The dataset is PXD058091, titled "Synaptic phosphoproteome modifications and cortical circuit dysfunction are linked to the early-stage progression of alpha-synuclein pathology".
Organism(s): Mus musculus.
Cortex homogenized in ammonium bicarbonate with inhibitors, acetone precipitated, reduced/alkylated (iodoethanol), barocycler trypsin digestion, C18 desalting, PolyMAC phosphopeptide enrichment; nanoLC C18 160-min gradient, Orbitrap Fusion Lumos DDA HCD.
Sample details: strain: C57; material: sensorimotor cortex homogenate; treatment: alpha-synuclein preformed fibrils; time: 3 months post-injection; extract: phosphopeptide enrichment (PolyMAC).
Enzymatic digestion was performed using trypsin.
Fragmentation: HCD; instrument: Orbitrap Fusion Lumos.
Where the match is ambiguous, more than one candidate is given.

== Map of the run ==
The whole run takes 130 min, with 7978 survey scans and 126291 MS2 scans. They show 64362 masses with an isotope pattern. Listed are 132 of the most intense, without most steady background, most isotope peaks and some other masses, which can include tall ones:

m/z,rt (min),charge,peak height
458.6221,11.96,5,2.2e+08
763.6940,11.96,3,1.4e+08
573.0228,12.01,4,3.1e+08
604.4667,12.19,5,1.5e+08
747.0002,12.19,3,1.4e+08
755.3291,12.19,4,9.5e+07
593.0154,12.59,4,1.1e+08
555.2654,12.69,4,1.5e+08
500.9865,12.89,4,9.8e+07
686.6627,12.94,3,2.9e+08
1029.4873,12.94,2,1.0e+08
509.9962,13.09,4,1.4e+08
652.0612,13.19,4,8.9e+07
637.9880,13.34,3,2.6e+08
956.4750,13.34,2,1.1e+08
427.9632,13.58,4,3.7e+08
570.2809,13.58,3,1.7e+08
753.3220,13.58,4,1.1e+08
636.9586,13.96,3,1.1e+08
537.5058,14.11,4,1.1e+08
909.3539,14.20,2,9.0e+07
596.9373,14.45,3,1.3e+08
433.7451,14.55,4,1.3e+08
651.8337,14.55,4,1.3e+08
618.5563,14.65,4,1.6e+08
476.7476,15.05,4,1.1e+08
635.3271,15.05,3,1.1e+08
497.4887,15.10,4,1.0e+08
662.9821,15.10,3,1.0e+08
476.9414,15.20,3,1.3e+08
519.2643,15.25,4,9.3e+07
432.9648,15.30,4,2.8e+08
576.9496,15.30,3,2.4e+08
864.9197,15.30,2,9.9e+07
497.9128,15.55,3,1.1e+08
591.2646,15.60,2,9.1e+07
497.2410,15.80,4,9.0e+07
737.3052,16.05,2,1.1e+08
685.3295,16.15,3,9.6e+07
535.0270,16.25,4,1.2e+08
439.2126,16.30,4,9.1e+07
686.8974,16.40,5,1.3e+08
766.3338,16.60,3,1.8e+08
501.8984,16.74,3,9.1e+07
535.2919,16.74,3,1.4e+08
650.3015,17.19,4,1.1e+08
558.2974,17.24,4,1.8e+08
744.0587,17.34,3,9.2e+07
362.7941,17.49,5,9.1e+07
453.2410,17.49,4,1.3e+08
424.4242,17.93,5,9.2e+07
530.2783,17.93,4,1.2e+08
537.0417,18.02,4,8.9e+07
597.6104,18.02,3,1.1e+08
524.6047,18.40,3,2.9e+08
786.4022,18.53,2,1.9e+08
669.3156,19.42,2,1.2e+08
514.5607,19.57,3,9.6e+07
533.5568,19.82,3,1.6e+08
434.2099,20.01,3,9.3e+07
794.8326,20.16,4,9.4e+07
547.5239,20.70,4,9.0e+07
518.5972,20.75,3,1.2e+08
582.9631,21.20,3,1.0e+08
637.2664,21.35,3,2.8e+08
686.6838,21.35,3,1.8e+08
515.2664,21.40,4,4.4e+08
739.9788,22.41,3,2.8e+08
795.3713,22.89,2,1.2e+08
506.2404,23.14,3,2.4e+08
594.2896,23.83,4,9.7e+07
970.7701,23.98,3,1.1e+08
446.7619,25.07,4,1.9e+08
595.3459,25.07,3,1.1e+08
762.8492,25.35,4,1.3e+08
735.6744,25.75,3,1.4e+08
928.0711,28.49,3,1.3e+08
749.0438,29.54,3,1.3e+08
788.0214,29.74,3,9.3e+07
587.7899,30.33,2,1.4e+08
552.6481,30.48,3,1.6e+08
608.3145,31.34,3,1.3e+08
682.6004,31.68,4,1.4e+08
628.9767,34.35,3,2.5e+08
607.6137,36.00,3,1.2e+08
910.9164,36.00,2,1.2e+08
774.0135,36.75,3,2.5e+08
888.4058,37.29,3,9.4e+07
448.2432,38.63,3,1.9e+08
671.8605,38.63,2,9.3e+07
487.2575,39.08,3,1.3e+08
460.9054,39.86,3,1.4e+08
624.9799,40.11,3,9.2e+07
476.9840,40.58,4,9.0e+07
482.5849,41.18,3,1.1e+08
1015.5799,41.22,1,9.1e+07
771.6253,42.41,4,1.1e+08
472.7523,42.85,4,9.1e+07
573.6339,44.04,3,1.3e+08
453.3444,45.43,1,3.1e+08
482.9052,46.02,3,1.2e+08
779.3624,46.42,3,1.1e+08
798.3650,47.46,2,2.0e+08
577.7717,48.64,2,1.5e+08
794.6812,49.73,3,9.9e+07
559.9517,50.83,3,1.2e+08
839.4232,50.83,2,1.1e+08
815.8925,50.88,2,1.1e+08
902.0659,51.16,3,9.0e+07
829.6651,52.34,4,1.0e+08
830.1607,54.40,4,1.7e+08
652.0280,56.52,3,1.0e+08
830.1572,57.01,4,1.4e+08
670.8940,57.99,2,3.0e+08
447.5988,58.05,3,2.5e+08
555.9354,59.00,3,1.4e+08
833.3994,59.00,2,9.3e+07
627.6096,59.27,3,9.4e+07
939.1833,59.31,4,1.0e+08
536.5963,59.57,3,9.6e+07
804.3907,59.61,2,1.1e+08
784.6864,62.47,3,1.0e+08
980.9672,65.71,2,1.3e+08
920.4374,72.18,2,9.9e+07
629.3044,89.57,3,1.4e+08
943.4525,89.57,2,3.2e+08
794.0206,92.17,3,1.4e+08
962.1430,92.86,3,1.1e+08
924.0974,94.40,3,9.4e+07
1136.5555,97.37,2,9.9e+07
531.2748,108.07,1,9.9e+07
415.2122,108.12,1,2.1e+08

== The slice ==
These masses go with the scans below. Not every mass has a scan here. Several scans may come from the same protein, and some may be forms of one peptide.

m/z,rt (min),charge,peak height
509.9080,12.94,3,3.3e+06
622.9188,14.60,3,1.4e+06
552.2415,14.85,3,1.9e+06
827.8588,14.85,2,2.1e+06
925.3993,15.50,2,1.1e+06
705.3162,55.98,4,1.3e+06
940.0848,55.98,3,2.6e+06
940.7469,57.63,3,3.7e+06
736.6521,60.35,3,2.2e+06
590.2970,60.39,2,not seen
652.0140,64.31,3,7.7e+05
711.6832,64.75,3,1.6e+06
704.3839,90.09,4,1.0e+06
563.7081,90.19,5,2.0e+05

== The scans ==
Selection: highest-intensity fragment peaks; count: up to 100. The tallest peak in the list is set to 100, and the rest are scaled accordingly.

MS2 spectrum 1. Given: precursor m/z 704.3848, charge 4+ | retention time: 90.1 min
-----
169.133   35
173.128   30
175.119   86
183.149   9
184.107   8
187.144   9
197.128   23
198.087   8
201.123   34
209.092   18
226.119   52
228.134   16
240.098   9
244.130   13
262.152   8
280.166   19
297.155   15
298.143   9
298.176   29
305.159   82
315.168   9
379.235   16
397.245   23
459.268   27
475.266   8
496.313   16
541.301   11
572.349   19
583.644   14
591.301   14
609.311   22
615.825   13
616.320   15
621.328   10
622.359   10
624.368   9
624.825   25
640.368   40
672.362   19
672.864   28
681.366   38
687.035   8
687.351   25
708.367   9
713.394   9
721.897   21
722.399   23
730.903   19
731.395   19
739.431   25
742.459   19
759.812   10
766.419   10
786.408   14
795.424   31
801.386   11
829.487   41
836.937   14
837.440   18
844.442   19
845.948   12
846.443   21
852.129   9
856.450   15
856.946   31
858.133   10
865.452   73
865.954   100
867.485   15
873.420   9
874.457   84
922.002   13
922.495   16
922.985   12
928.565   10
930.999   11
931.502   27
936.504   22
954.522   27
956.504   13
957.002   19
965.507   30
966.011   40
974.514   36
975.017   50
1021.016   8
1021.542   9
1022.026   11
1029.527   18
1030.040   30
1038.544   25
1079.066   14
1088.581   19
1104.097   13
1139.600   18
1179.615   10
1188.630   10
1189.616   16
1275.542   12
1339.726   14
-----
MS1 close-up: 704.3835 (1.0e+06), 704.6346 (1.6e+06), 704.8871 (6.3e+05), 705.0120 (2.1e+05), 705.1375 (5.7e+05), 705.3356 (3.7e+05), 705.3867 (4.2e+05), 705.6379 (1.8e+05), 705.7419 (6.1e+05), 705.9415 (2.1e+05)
Matches:
1. DKPVTVVQSIGTEVIGTLRPDYRDR (99%)
Source protein: Hepatic and glial cell adhesion molecule (Hepacam, Q640R3)
Peak annotations: 865.954 is y15-NH3²⁺, 175.119 is y1, 874.457 is y15²⁺, 305.159 is y4²⁺, 865.452 is y15-H2O²⁺, 226.119 is b2-H2O, 975.017 is y17²⁺ iso1, 966.011 is y17-NH3²⁺, 640.368 is b6, 681.366 is y11²⁺, 974.514 is y17²⁺, 169.133 is internal-PV-CO, 795.424 is y13²⁺, 965.507 is y17-H2O²⁺, 1030.040 is y18-NH3²⁺, 298.176 is internal-PVT, 672.864 is y11-H2O²⁺ iso1, 954.522 is b9, 739.431 is b7, 1038.544 is y18²⁺, 624.825 is y10²⁺, 397.245 is internal-PVTV, 722.399 is b7-NH3, 197.128 is internal-PV, 936.504 is b9-H2O, 609.311 is y4, 721.897 is y12-H2O²⁺, 846.443 is y14²⁺ iso1, 280.166 is internal-PVT-H2O, 672.362 is y11-H2O²⁺, 730.903 is y12²⁺, 837.440 is y14-NH3²⁺, 228.134 is internal-VQ, 922.495 is y16-NH3²⁺, 496.313 is internal-PVTVV, 867.485 is b8, 836.937 is y14-H2O²⁺, 1079.066 is y19-H2O²⁺, 591.301 is y4-H2O, 615.825 is y10-H2O²⁺, 922.002 is y16-H2O²⁺, 244.130 is b2, 845.948 is y14²⁺, 930.999 is y16²⁺, 541.301 is b5, 622.359 is b6-H2O, 1179.615 is y21-NH3²⁺, 624.368 is internal-PVTVVQ
Probable second peptide in the scan: VTNDARENEMDENLEQVSGIIGNLR [z=4] - 201.123 is b2, 315.168 is b3, 459.268 is y4, 572.349 is y5, 742.459 is y7, 829.487 is y8

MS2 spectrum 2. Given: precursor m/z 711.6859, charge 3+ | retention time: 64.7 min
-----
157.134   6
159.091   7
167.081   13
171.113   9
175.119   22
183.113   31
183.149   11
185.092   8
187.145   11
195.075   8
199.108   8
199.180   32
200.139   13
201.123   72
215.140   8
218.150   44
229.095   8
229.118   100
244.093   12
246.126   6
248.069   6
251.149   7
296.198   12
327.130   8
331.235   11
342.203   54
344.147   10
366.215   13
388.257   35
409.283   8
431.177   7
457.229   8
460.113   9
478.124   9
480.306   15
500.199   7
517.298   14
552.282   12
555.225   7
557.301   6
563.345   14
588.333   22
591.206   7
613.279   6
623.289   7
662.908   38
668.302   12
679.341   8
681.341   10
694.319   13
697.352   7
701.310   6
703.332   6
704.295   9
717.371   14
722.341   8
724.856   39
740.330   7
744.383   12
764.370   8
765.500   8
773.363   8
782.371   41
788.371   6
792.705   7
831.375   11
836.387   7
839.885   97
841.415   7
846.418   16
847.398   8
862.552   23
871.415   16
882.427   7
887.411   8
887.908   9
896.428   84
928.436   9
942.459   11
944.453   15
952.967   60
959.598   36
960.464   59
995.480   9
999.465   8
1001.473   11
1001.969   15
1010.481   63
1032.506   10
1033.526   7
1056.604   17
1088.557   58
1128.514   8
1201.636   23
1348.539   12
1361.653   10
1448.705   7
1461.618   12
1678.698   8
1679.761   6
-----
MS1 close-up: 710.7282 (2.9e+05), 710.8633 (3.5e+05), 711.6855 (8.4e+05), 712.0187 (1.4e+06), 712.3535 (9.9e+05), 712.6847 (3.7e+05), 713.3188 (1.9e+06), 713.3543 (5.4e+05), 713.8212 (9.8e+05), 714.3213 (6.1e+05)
Matches:
1. IDLLDDSC(+57.02)IKNEEAEGLAK (99%)
Source protein: Ras-related protein Rab-23 (Rab23, P35288)
Peak annotations: 229.118 is b2, 839.885 is y15²⁺, 896.428 is y16²⁺, 201.123 is a2, 1010.481 is y18²⁺, 952.967 is y17²⁺, 960.464 is y9, 1088.557 is y10, 342.203 is b3, 218.150 is y2, 782.371 is y14²⁺, 724.856 is y13²⁺, 388.257 is y4, 1201.636 is y11, 588.333 is y6, 846.418 is y8, 944.453 is y17-NH3²⁺, 1001.969 is y18-NH3²⁺, 717.371 is y7, 517.298 is y5, 200.139 is y2-H2O, 244.093 is internal-NE, 331.235 is y3, 831.375 is y15-NH3²⁺, 1001.473 is y18-H2O²⁺, 942.459 is y9-H2O, 344.147 is internal-LDD, 681.341 is y12²⁺, 887.908 is y16-NH3²⁺, 478.124 is internal-DDSC(+57.02), 171.113 is internal-GL, 773.363 is b13²⁺, 457.229 is internal-DLLD, 887.411 is y16-H2O²⁺, 1448.705 is y13, 431.177 is internal-LDDS, 248.069 is internal-SC(+57.02)

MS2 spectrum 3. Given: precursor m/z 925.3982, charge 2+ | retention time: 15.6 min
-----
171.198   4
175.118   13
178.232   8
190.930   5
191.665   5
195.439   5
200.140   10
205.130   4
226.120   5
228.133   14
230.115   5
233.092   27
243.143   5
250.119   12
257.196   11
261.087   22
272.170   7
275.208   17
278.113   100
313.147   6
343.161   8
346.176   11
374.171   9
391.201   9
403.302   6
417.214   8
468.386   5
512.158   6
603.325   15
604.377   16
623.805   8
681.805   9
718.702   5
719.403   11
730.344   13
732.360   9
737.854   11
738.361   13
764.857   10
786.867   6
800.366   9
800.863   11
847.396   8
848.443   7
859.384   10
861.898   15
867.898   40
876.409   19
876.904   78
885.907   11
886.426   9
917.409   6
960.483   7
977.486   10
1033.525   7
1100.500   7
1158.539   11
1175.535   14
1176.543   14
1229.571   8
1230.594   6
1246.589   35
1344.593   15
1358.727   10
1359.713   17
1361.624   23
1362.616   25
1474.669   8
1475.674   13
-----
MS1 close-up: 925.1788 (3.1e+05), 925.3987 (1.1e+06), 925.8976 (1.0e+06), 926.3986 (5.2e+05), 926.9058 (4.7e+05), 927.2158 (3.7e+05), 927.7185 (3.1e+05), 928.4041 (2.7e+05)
Matches:
1. YNLDAS(+79.97)EEEDSNKKK (99%)
Source protein: Zinc finger Ran-binding domain-containing protein 2 (Zranb2, Q9R020)
Peak annotations: 278.113 is b2, 1246.589 is y11-H3PO4, 1362.616 is y12-H3PO4 iso1, 1361.624 is y12-H3PO4, 261.087 is b2-NH3, 876.409 is precursor-H3PO4²⁺, 275.208 is y2, 604.377 is y5, 738.361 is y13-H3PO4²⁺ iso1, 250.119 is a2, 257.196 is y2-H2O, 719.403 is y6, 737.854 is y13-H3PO4²⁺, 977.486 is y8, 391.201 is b3, 374.171 is b3-NH3, 623.805 is y11-H3PO4²⁺, 343.161 is internal-NLD, 848.443 is y7, 403.302 is y3

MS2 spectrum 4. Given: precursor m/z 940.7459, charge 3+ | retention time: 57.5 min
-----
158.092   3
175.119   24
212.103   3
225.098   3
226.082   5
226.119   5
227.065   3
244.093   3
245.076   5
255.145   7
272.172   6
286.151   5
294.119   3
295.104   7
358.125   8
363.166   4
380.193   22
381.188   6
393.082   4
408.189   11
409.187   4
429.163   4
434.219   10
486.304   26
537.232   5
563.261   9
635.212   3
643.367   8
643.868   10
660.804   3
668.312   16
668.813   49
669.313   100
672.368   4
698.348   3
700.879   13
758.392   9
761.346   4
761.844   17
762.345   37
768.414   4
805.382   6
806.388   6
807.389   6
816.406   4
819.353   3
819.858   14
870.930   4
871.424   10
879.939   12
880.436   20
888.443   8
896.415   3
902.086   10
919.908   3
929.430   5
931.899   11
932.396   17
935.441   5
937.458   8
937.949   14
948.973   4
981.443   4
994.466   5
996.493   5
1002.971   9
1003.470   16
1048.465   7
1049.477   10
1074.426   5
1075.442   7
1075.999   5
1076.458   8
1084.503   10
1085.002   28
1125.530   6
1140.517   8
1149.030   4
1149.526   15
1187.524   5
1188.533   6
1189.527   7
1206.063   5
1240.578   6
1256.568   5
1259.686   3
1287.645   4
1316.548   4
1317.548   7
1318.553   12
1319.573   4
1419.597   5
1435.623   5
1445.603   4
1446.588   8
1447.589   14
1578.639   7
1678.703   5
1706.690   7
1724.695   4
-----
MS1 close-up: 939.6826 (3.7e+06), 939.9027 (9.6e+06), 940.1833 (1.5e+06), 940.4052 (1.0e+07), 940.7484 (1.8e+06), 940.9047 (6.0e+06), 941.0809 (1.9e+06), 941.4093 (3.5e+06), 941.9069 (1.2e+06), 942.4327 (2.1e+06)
Matches:
1. QNSLEY(+79.97)MDQN(+0.98)DDRLKSEADTLPR via the M+1 peak (75%)
2. QNSLEY(+79.97)MDQ(+0.98)NDDRLKSEADTLPR via the M+1 peak (10%)
Source protein: Hepatic and glial cell adhesion molecule (Hepacam, Q640R3)
Peak annotations, assuming the first: 486.304 is y4, 175.119 is y1, 880.436 is y15²⁺ iso1, 1003.470 is y17²⁺ iso1, 700.879 is y12²⁺, 879.939 is y15²⁺, 643.868 is y11²⁺ iso1, 871.424 is y8-NH3, 1002.971 is y17²⁺, 758.392 is y13²⁺, 643.367 is y11²⁺, 937.458 is y16²⁺, 888.443 is y8, 255.145 is y2-NH3, 807.389 is y14-NH3²⁺, 272.172 is y2, 1074.426 is b17²⁺, 994.466 is y17-NH3²⁺, 226.082 is b2-NH3, 672.368 is y6, 870.930 is y15-H2O²⁺, 158.092 is y1-NH3, 225.098 is b2-H2O

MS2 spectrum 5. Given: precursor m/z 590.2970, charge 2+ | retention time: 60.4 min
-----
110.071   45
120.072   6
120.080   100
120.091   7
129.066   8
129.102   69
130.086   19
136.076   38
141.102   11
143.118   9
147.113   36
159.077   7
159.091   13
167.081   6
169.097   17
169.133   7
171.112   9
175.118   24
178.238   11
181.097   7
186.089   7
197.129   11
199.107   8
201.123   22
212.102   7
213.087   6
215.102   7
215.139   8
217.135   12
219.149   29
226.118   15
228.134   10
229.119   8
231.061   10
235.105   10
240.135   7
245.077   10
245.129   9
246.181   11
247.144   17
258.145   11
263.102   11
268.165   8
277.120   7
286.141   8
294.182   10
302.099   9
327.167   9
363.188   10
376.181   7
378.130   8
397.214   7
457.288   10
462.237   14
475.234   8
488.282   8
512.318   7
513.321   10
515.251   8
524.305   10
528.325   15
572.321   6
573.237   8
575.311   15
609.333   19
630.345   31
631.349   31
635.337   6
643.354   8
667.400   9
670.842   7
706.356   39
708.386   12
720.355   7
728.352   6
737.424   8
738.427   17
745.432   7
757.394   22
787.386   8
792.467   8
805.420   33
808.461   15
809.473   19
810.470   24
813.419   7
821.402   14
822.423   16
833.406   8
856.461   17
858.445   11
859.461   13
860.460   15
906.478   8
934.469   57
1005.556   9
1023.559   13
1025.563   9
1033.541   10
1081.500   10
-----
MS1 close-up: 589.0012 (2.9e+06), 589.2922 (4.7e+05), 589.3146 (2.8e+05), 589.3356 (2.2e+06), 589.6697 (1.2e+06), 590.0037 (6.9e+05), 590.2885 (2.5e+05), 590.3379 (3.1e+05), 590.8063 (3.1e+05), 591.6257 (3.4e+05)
Matches:
1. EDLNVSEVFK (80%)
2. something else (20%)
Source protein: Ras-related protein Rab-23 (Rab23, P35288), if the peptide is right
Peak annotations: 120.080 is imm. F, 129.102 is y1-H2O, 147.113 is y1, 805.420 is y7-NH3, 609.333 is y5, 130.086 is y1-NH3, 822.423 is y7, 708.386 is y6, 245.077 is b2, 294.182 is y2, 1033.541 is y9-NH3

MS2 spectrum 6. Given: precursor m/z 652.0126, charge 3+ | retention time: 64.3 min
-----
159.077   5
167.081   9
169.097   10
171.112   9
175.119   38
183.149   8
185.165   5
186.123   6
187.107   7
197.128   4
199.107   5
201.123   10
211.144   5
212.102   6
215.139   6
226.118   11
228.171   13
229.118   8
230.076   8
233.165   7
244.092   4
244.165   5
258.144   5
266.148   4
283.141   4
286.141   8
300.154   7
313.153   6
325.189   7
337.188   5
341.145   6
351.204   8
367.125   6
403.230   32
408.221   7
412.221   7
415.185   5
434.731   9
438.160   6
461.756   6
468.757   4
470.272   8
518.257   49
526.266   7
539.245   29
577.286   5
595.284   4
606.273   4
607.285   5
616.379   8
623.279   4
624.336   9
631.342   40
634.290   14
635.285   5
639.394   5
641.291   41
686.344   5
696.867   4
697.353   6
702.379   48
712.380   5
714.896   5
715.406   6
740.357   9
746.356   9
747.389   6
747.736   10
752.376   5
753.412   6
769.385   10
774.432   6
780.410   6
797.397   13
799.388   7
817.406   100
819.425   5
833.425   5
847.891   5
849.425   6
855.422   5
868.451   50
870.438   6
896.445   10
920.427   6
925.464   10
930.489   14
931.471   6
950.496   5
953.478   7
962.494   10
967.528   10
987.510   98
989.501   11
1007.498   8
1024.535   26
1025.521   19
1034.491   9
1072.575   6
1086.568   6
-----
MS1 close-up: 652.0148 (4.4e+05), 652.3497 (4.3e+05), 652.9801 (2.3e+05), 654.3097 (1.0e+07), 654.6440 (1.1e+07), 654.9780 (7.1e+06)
Matches:
1. VKPAGSVNDVGLDALDLDR (99%)
Source protein: Ena/VASP-like protein (Evl, P70429)
Peak annotations: 817.406 is y7, 987.510 is y9, 868.451 is b9, 518.257 is y4, 702.379 is y6, 631.342 is y5, 175.119 is y1, 403.230 is y3, 1024.535 is b11, 930.489 is y8, 228.171 is b2, 226.118 is internal-PAG, 967.528 is b10, 201.123 is internal-LD-CO, 169.097 is internal-PA, 434.731 is b9²⁺, 171.112 is internal-GL, 230.076 is internal-ND, 286.141 is internal-GLD, 229.118 is internal-LD, 300.154 is internal-LDA, 799.388 is y7-H2O, 412.221 is internal-PAGSV, 526.266 is internal-PAGSVN, 187.107 is internal-SV, 313.153 is internal-PAGS, 855.422 is y17-NH3²⁺, 211.144 is b2-NH3, 415.185 is internal-DALD, 950.496 is b10-NH3

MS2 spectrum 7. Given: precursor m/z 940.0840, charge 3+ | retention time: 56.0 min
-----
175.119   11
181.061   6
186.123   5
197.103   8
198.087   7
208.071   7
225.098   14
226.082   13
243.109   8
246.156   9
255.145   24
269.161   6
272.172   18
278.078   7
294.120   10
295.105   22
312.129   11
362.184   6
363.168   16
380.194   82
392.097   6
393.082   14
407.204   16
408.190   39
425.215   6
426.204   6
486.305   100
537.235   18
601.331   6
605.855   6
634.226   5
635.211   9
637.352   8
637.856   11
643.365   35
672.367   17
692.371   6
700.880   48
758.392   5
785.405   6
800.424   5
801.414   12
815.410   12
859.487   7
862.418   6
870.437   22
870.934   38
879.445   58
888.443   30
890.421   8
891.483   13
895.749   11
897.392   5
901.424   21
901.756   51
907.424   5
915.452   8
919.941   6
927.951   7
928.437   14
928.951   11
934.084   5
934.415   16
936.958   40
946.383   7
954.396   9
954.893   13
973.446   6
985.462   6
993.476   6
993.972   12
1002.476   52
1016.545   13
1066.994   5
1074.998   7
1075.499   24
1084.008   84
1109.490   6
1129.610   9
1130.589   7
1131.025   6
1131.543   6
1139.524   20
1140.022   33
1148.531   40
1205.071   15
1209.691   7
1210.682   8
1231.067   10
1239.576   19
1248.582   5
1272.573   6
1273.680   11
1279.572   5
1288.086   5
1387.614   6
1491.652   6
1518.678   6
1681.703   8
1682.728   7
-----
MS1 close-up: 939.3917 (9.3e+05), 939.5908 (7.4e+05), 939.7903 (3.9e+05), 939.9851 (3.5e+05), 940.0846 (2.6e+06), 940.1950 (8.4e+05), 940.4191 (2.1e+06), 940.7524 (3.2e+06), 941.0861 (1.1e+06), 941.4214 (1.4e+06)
Matches:
1. QNS(+79.97)LEYMDQNDDRLKSEADTLPR (99%)
Source protein: Hepatic and glial cell adhesion molecule (Hepacam, Q640R3)
Peak annotations: 486.305 is y4, 1084.008 is y18²⁺, 879.445 is y15²⁺, 1002.476 is y17²⁺, 700.880 is y12²⁺, 1148.531 is y19²⁺, 936.958 is y16²⁺, 870.934 is y15-NH3²⁺, 643.365 is y11²⁺, 1140.022 is y19-NH3²⁺, 888.443 is y8, 255.145 is y2-NH3, 1075.499 is y18-NH3²⁺, 870.437 is y8-H2O, 1139.524 is y19-H2O²⁺, 1239.576 is y21-H3PO4²⁺, 272.172 is y2, 537.235 is internal-LEYM, 672.367 is y6, 934.415 is precursor-NH3³⁺, 1205.071 is y20²⁺, 225.098 is b2-H2O, 393.082 is b3-NH3, 928.437 is y16-NH3²⁺, 226.082 is b2-NH3, 1016.545 is y9, 815.410 is y14²⁺, 801.414 is y7, 993.972 is y17-NH3²⁺, 175.119 is y1, 312.129 is b3-H3PO4, 635.211 is b5-NH3, 243.109 is b2, 927.951 is y16-H2O²⁺, 1074.998 is y18-H2O²⁺, 601.331 is y5, 425.215 is b4-H3PO4, 692.371 is y12-NH3²⁺, 993.476 is y17-H2O²⁺, 392.097 is b3-H2O, 907.424 is precursor-H3PO4³⁺, 934.084 is precursor-H2O³⁺, 897.392 is y22³⁺, 758.392 is y13²⁺, 634.226 is b5-H2O, 1279.572 is y21-H2O²⁺

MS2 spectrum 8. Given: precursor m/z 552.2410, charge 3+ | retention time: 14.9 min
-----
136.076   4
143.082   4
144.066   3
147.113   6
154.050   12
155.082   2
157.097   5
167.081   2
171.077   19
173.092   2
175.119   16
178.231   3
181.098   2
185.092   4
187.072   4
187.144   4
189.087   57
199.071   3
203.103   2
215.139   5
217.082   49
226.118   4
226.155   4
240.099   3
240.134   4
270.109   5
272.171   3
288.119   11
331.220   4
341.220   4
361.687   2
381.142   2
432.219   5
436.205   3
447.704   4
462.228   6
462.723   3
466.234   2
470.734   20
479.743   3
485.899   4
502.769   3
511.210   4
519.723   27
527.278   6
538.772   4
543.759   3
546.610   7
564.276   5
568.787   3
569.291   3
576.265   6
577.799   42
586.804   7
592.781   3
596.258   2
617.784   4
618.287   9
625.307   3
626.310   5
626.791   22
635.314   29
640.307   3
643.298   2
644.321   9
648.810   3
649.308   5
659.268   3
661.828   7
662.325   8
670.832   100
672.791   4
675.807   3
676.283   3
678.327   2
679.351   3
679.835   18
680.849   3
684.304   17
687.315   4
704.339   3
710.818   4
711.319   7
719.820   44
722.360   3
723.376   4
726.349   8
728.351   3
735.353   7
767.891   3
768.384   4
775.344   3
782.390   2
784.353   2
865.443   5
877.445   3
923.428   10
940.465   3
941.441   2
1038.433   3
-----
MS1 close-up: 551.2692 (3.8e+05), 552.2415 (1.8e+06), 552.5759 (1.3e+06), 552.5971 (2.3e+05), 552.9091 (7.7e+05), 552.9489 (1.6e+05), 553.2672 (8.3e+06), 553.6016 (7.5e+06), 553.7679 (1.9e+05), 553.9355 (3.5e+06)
Matches:
1. SEADTLPRS(+79.97)GEQER (99%)
Source protein: Hepatic and glial cell adhesion molecule (Hepacam, Q640R3)
Peak annotations: 670.832 is y12-H3PO4²⁺, 189.087 is a2, 217.082 is b2, 719.820 is y12²⁺, 577.799 is y10-H3PO4²⁺, 635.314 is y11-H3PO4²⁺, 519.723 is y8²⁺, 626.791 is y10²⁺, 470.734 is y8-H3PO4²⁺, 684.304 is y11²⁺, 175.119 is y1, 288.119 is b3, 618.287 is y5, 735.353 is y13-H3PO4²⁺, 711.319 is y12-H2O²⁺ iso1, 527.278 is y9-H3PO4²⁺, 576.265 is y9²⁺, 432.219 is y3, 215.139 is internal-TL, 270.109 is b3-H2O, 710.818 is y12-H2O²⁺, 687.315 is y6-H3PO4, 187.072 is internal-AD, 617.784 is y10-H2O²⁺, 187.144 is internal-TL-CO, 511.210 is y8-NH3²⁺, 199.071 is b2-H2O, 775.344 is y13-H2O²⁺, 1038.433 is y8, 940.465 is y8-H3PO4, 676.283 is b12²⁺

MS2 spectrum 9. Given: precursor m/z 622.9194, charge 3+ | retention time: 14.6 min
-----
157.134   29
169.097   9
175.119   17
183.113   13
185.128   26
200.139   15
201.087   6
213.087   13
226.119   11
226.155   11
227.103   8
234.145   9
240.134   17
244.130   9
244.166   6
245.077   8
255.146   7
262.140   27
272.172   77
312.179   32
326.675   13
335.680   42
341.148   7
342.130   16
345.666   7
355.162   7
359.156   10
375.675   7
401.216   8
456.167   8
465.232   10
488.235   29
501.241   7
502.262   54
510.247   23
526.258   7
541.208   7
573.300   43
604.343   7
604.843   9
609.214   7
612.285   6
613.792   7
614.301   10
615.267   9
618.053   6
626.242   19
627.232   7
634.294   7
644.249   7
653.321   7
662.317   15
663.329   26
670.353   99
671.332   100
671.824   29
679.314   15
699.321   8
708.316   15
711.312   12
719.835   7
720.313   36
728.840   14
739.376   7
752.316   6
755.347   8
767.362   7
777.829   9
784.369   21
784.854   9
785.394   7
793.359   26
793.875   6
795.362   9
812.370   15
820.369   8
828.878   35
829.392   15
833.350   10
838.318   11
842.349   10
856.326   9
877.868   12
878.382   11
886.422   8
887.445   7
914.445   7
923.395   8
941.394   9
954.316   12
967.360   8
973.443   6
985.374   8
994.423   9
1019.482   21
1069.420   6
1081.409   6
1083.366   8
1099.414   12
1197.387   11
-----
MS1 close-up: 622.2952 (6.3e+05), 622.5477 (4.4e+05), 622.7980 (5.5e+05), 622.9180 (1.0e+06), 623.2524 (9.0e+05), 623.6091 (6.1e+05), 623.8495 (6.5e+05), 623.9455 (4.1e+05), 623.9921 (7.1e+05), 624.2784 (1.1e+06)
Matches:
1. DKDSS(+79.97)EPDENPATEPR (70%)
2. DKDS(+79.97)SEPDENPATEPR (30%)
Too few site-determining ions to place the modification firmly.
Source protein: Hepatic and glial cell adhesion molecule (Hepacam, Q640R3)
Peak annotations, assuming the first: 670.353 is y6, 272.172 is y2, 502.262 is y4, 573.300 is y5, 335.680 is y6²⁺, 175.119 is y1, 342.130 is b3-NH3, 326.675 is y6-H2O²⁺, 954.316 is b8, 1099.414 is b10-H3PO4, 1197.387 is b10, 226.119 is b2-H2O, 359.156 is b3, 856.326 is b8-H3PO4, 244.130 is b2, 985.374 is b9-H3PO4, 227.103 is b2-NH3, 401.216 is y3, 255.146 is y2-NH3, 341.148 is b3-H2O, 767.362 is y7-NH3, 644.249 is b6-H3PO4, 653.321 is y6-NH3

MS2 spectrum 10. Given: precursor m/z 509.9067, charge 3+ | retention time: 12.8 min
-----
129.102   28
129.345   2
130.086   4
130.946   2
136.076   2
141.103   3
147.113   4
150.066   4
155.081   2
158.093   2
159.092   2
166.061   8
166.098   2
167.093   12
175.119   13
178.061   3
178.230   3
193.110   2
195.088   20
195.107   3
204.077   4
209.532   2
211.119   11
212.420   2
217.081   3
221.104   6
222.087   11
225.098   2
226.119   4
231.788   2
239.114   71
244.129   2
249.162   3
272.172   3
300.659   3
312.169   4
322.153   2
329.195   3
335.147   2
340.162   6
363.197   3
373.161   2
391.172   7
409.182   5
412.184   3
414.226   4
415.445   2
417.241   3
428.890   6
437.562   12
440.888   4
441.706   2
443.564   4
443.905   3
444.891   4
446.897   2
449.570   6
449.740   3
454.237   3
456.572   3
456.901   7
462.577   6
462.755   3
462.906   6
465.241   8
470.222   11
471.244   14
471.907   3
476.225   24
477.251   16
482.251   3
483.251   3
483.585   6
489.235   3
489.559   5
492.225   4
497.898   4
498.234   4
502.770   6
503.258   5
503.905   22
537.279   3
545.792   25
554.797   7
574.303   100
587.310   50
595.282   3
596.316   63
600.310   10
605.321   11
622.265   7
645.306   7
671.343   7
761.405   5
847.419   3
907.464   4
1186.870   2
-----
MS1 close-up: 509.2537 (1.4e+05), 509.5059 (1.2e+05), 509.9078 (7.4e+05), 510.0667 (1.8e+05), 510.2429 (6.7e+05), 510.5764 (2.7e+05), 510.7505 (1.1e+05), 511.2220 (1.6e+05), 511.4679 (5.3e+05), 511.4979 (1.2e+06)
Matches:
1. THTS(+79.97)PPRAPSSPGR (98%)
Source protein: Hepatic and glial cell adhesion molecule (Hepacam, Q640R3)
Peak annotations: 239.114 is b2, 596.316 is y12-H3PO4²⁺, 545.792 is y11-H3PO4²⁺, 476.225 is y13³⁺, 503.905 is precursor-H2O³⁺, 477.251 is precursor-H3PO4³⁺, 175.119 is y1, 211.119 is a2, 600.310 is y6, 645.306 is y12²⁺, 671.343 is y7, 502.770 is y10-NH3²⁺, 340.162 is b3, 221.104 is b2-H2O, 409.182 is b4-H3PO4, 503.258 is y5, 312.169 is a3, 414.226 is y8²⁺, 329.195 is y3, 462.755 is y9²⁺, 300.659 is y6²⁺, 454.237 is y9-NH3²⁺, 322.153 is b3-H2O, 158.093 is y1-NH3

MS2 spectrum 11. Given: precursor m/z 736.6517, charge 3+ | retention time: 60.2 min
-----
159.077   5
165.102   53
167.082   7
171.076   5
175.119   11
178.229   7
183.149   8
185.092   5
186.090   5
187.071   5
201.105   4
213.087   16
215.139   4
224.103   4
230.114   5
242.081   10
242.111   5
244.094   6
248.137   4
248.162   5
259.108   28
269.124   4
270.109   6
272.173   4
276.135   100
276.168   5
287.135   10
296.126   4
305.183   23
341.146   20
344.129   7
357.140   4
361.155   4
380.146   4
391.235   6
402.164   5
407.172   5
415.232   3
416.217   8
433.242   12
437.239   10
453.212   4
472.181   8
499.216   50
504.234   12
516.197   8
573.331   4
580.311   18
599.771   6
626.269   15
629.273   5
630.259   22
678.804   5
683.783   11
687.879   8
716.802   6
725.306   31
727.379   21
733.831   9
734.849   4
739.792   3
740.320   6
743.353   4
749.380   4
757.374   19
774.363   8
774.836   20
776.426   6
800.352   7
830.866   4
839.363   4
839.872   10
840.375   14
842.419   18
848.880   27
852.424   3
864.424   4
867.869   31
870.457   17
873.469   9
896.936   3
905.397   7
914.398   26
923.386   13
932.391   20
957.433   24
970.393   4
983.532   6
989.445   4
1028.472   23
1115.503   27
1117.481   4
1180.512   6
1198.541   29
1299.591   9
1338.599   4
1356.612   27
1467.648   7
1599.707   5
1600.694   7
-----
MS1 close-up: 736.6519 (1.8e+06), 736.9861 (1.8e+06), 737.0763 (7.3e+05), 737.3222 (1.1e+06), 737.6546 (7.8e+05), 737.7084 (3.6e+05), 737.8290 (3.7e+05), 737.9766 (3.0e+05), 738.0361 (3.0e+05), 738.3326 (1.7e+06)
Matches:
1. VEDEGNYTC(+57.02)EFATFPNGTR via the M+1 peak (30%)
2. something else (70%)
Source protein: Isoform Alpha of Nectin-2 (Nectin2, P32507-2) (or a close relative), if the peptide is right
Peak annotations: 867.869 is y15²⁺, 932.391 is y16²⁺, 840.375 is y14²⁺ iso2, 923.386 is y16-H2O²⁺, 175.119 is y1, 839.872 is y14²⁺ iso1, 1299.591 is y11, 276.168 is y2, 830.866 is y14-NH3²⁺, 839.363 is y14²⁺

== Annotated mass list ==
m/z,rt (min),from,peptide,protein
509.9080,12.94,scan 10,THTS(+79.97)PPRAPSSPGR,Hepacam
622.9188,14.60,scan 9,DKDSS(+79.97)EPDENPATEPR (site uncertain),Hepacam
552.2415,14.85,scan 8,SEADTLPRS(+79.97)GEQER,Hepacam
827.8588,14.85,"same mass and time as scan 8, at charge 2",SEADTLPRS(+79.97)GEQER,Hepacam
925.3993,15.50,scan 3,YNLDAS(+79.97)EEEDSNKKK,Zranb2
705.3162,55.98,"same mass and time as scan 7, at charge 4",QNS(+79.97)LEYMDQNDDRLKSEADTLPR,Hepacam
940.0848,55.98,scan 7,QNS(+79.97)LEYMDQNDDRLKSEADTLPR,Hepacam
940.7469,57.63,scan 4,QNSLEY(+79.97)MDQN(+0.98)DDRLKSEADTLPR via the M+1 peak (uncertain),Hepacam
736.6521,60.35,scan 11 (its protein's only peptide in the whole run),VEDEGNYTC(+57.02)EFATFPNGTR via the M+1 peak (only a guess),"Nectin2 (or a close relative), if the peptide is right (rests on one peptide)"
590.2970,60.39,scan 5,EDLNVSEVFK (uncertain),"Rab23, if the peptide is right"
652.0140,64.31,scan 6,VKPAGSVNDVGLDALDLDR,Evl
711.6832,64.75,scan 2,IDLLDDSC(+57.02)IKNEEAEGLAK,Rab23
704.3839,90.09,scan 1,DKPVTVVQSIGTEVIGTLRPDYRDR,Hepacam
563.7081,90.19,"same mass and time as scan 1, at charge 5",DKPVTVVQSIGTEVIGTLRPDYRDR,Hepacam

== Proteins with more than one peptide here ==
- Scans 1, 4, 7, 8, 9 and 10: 5 peptides of Hepatic and glial cell adhesion molecule (Hepacam, Q640R3). These scans cover residues 74-98, 278-306, 317-332 and 376-389 of its 418 residues.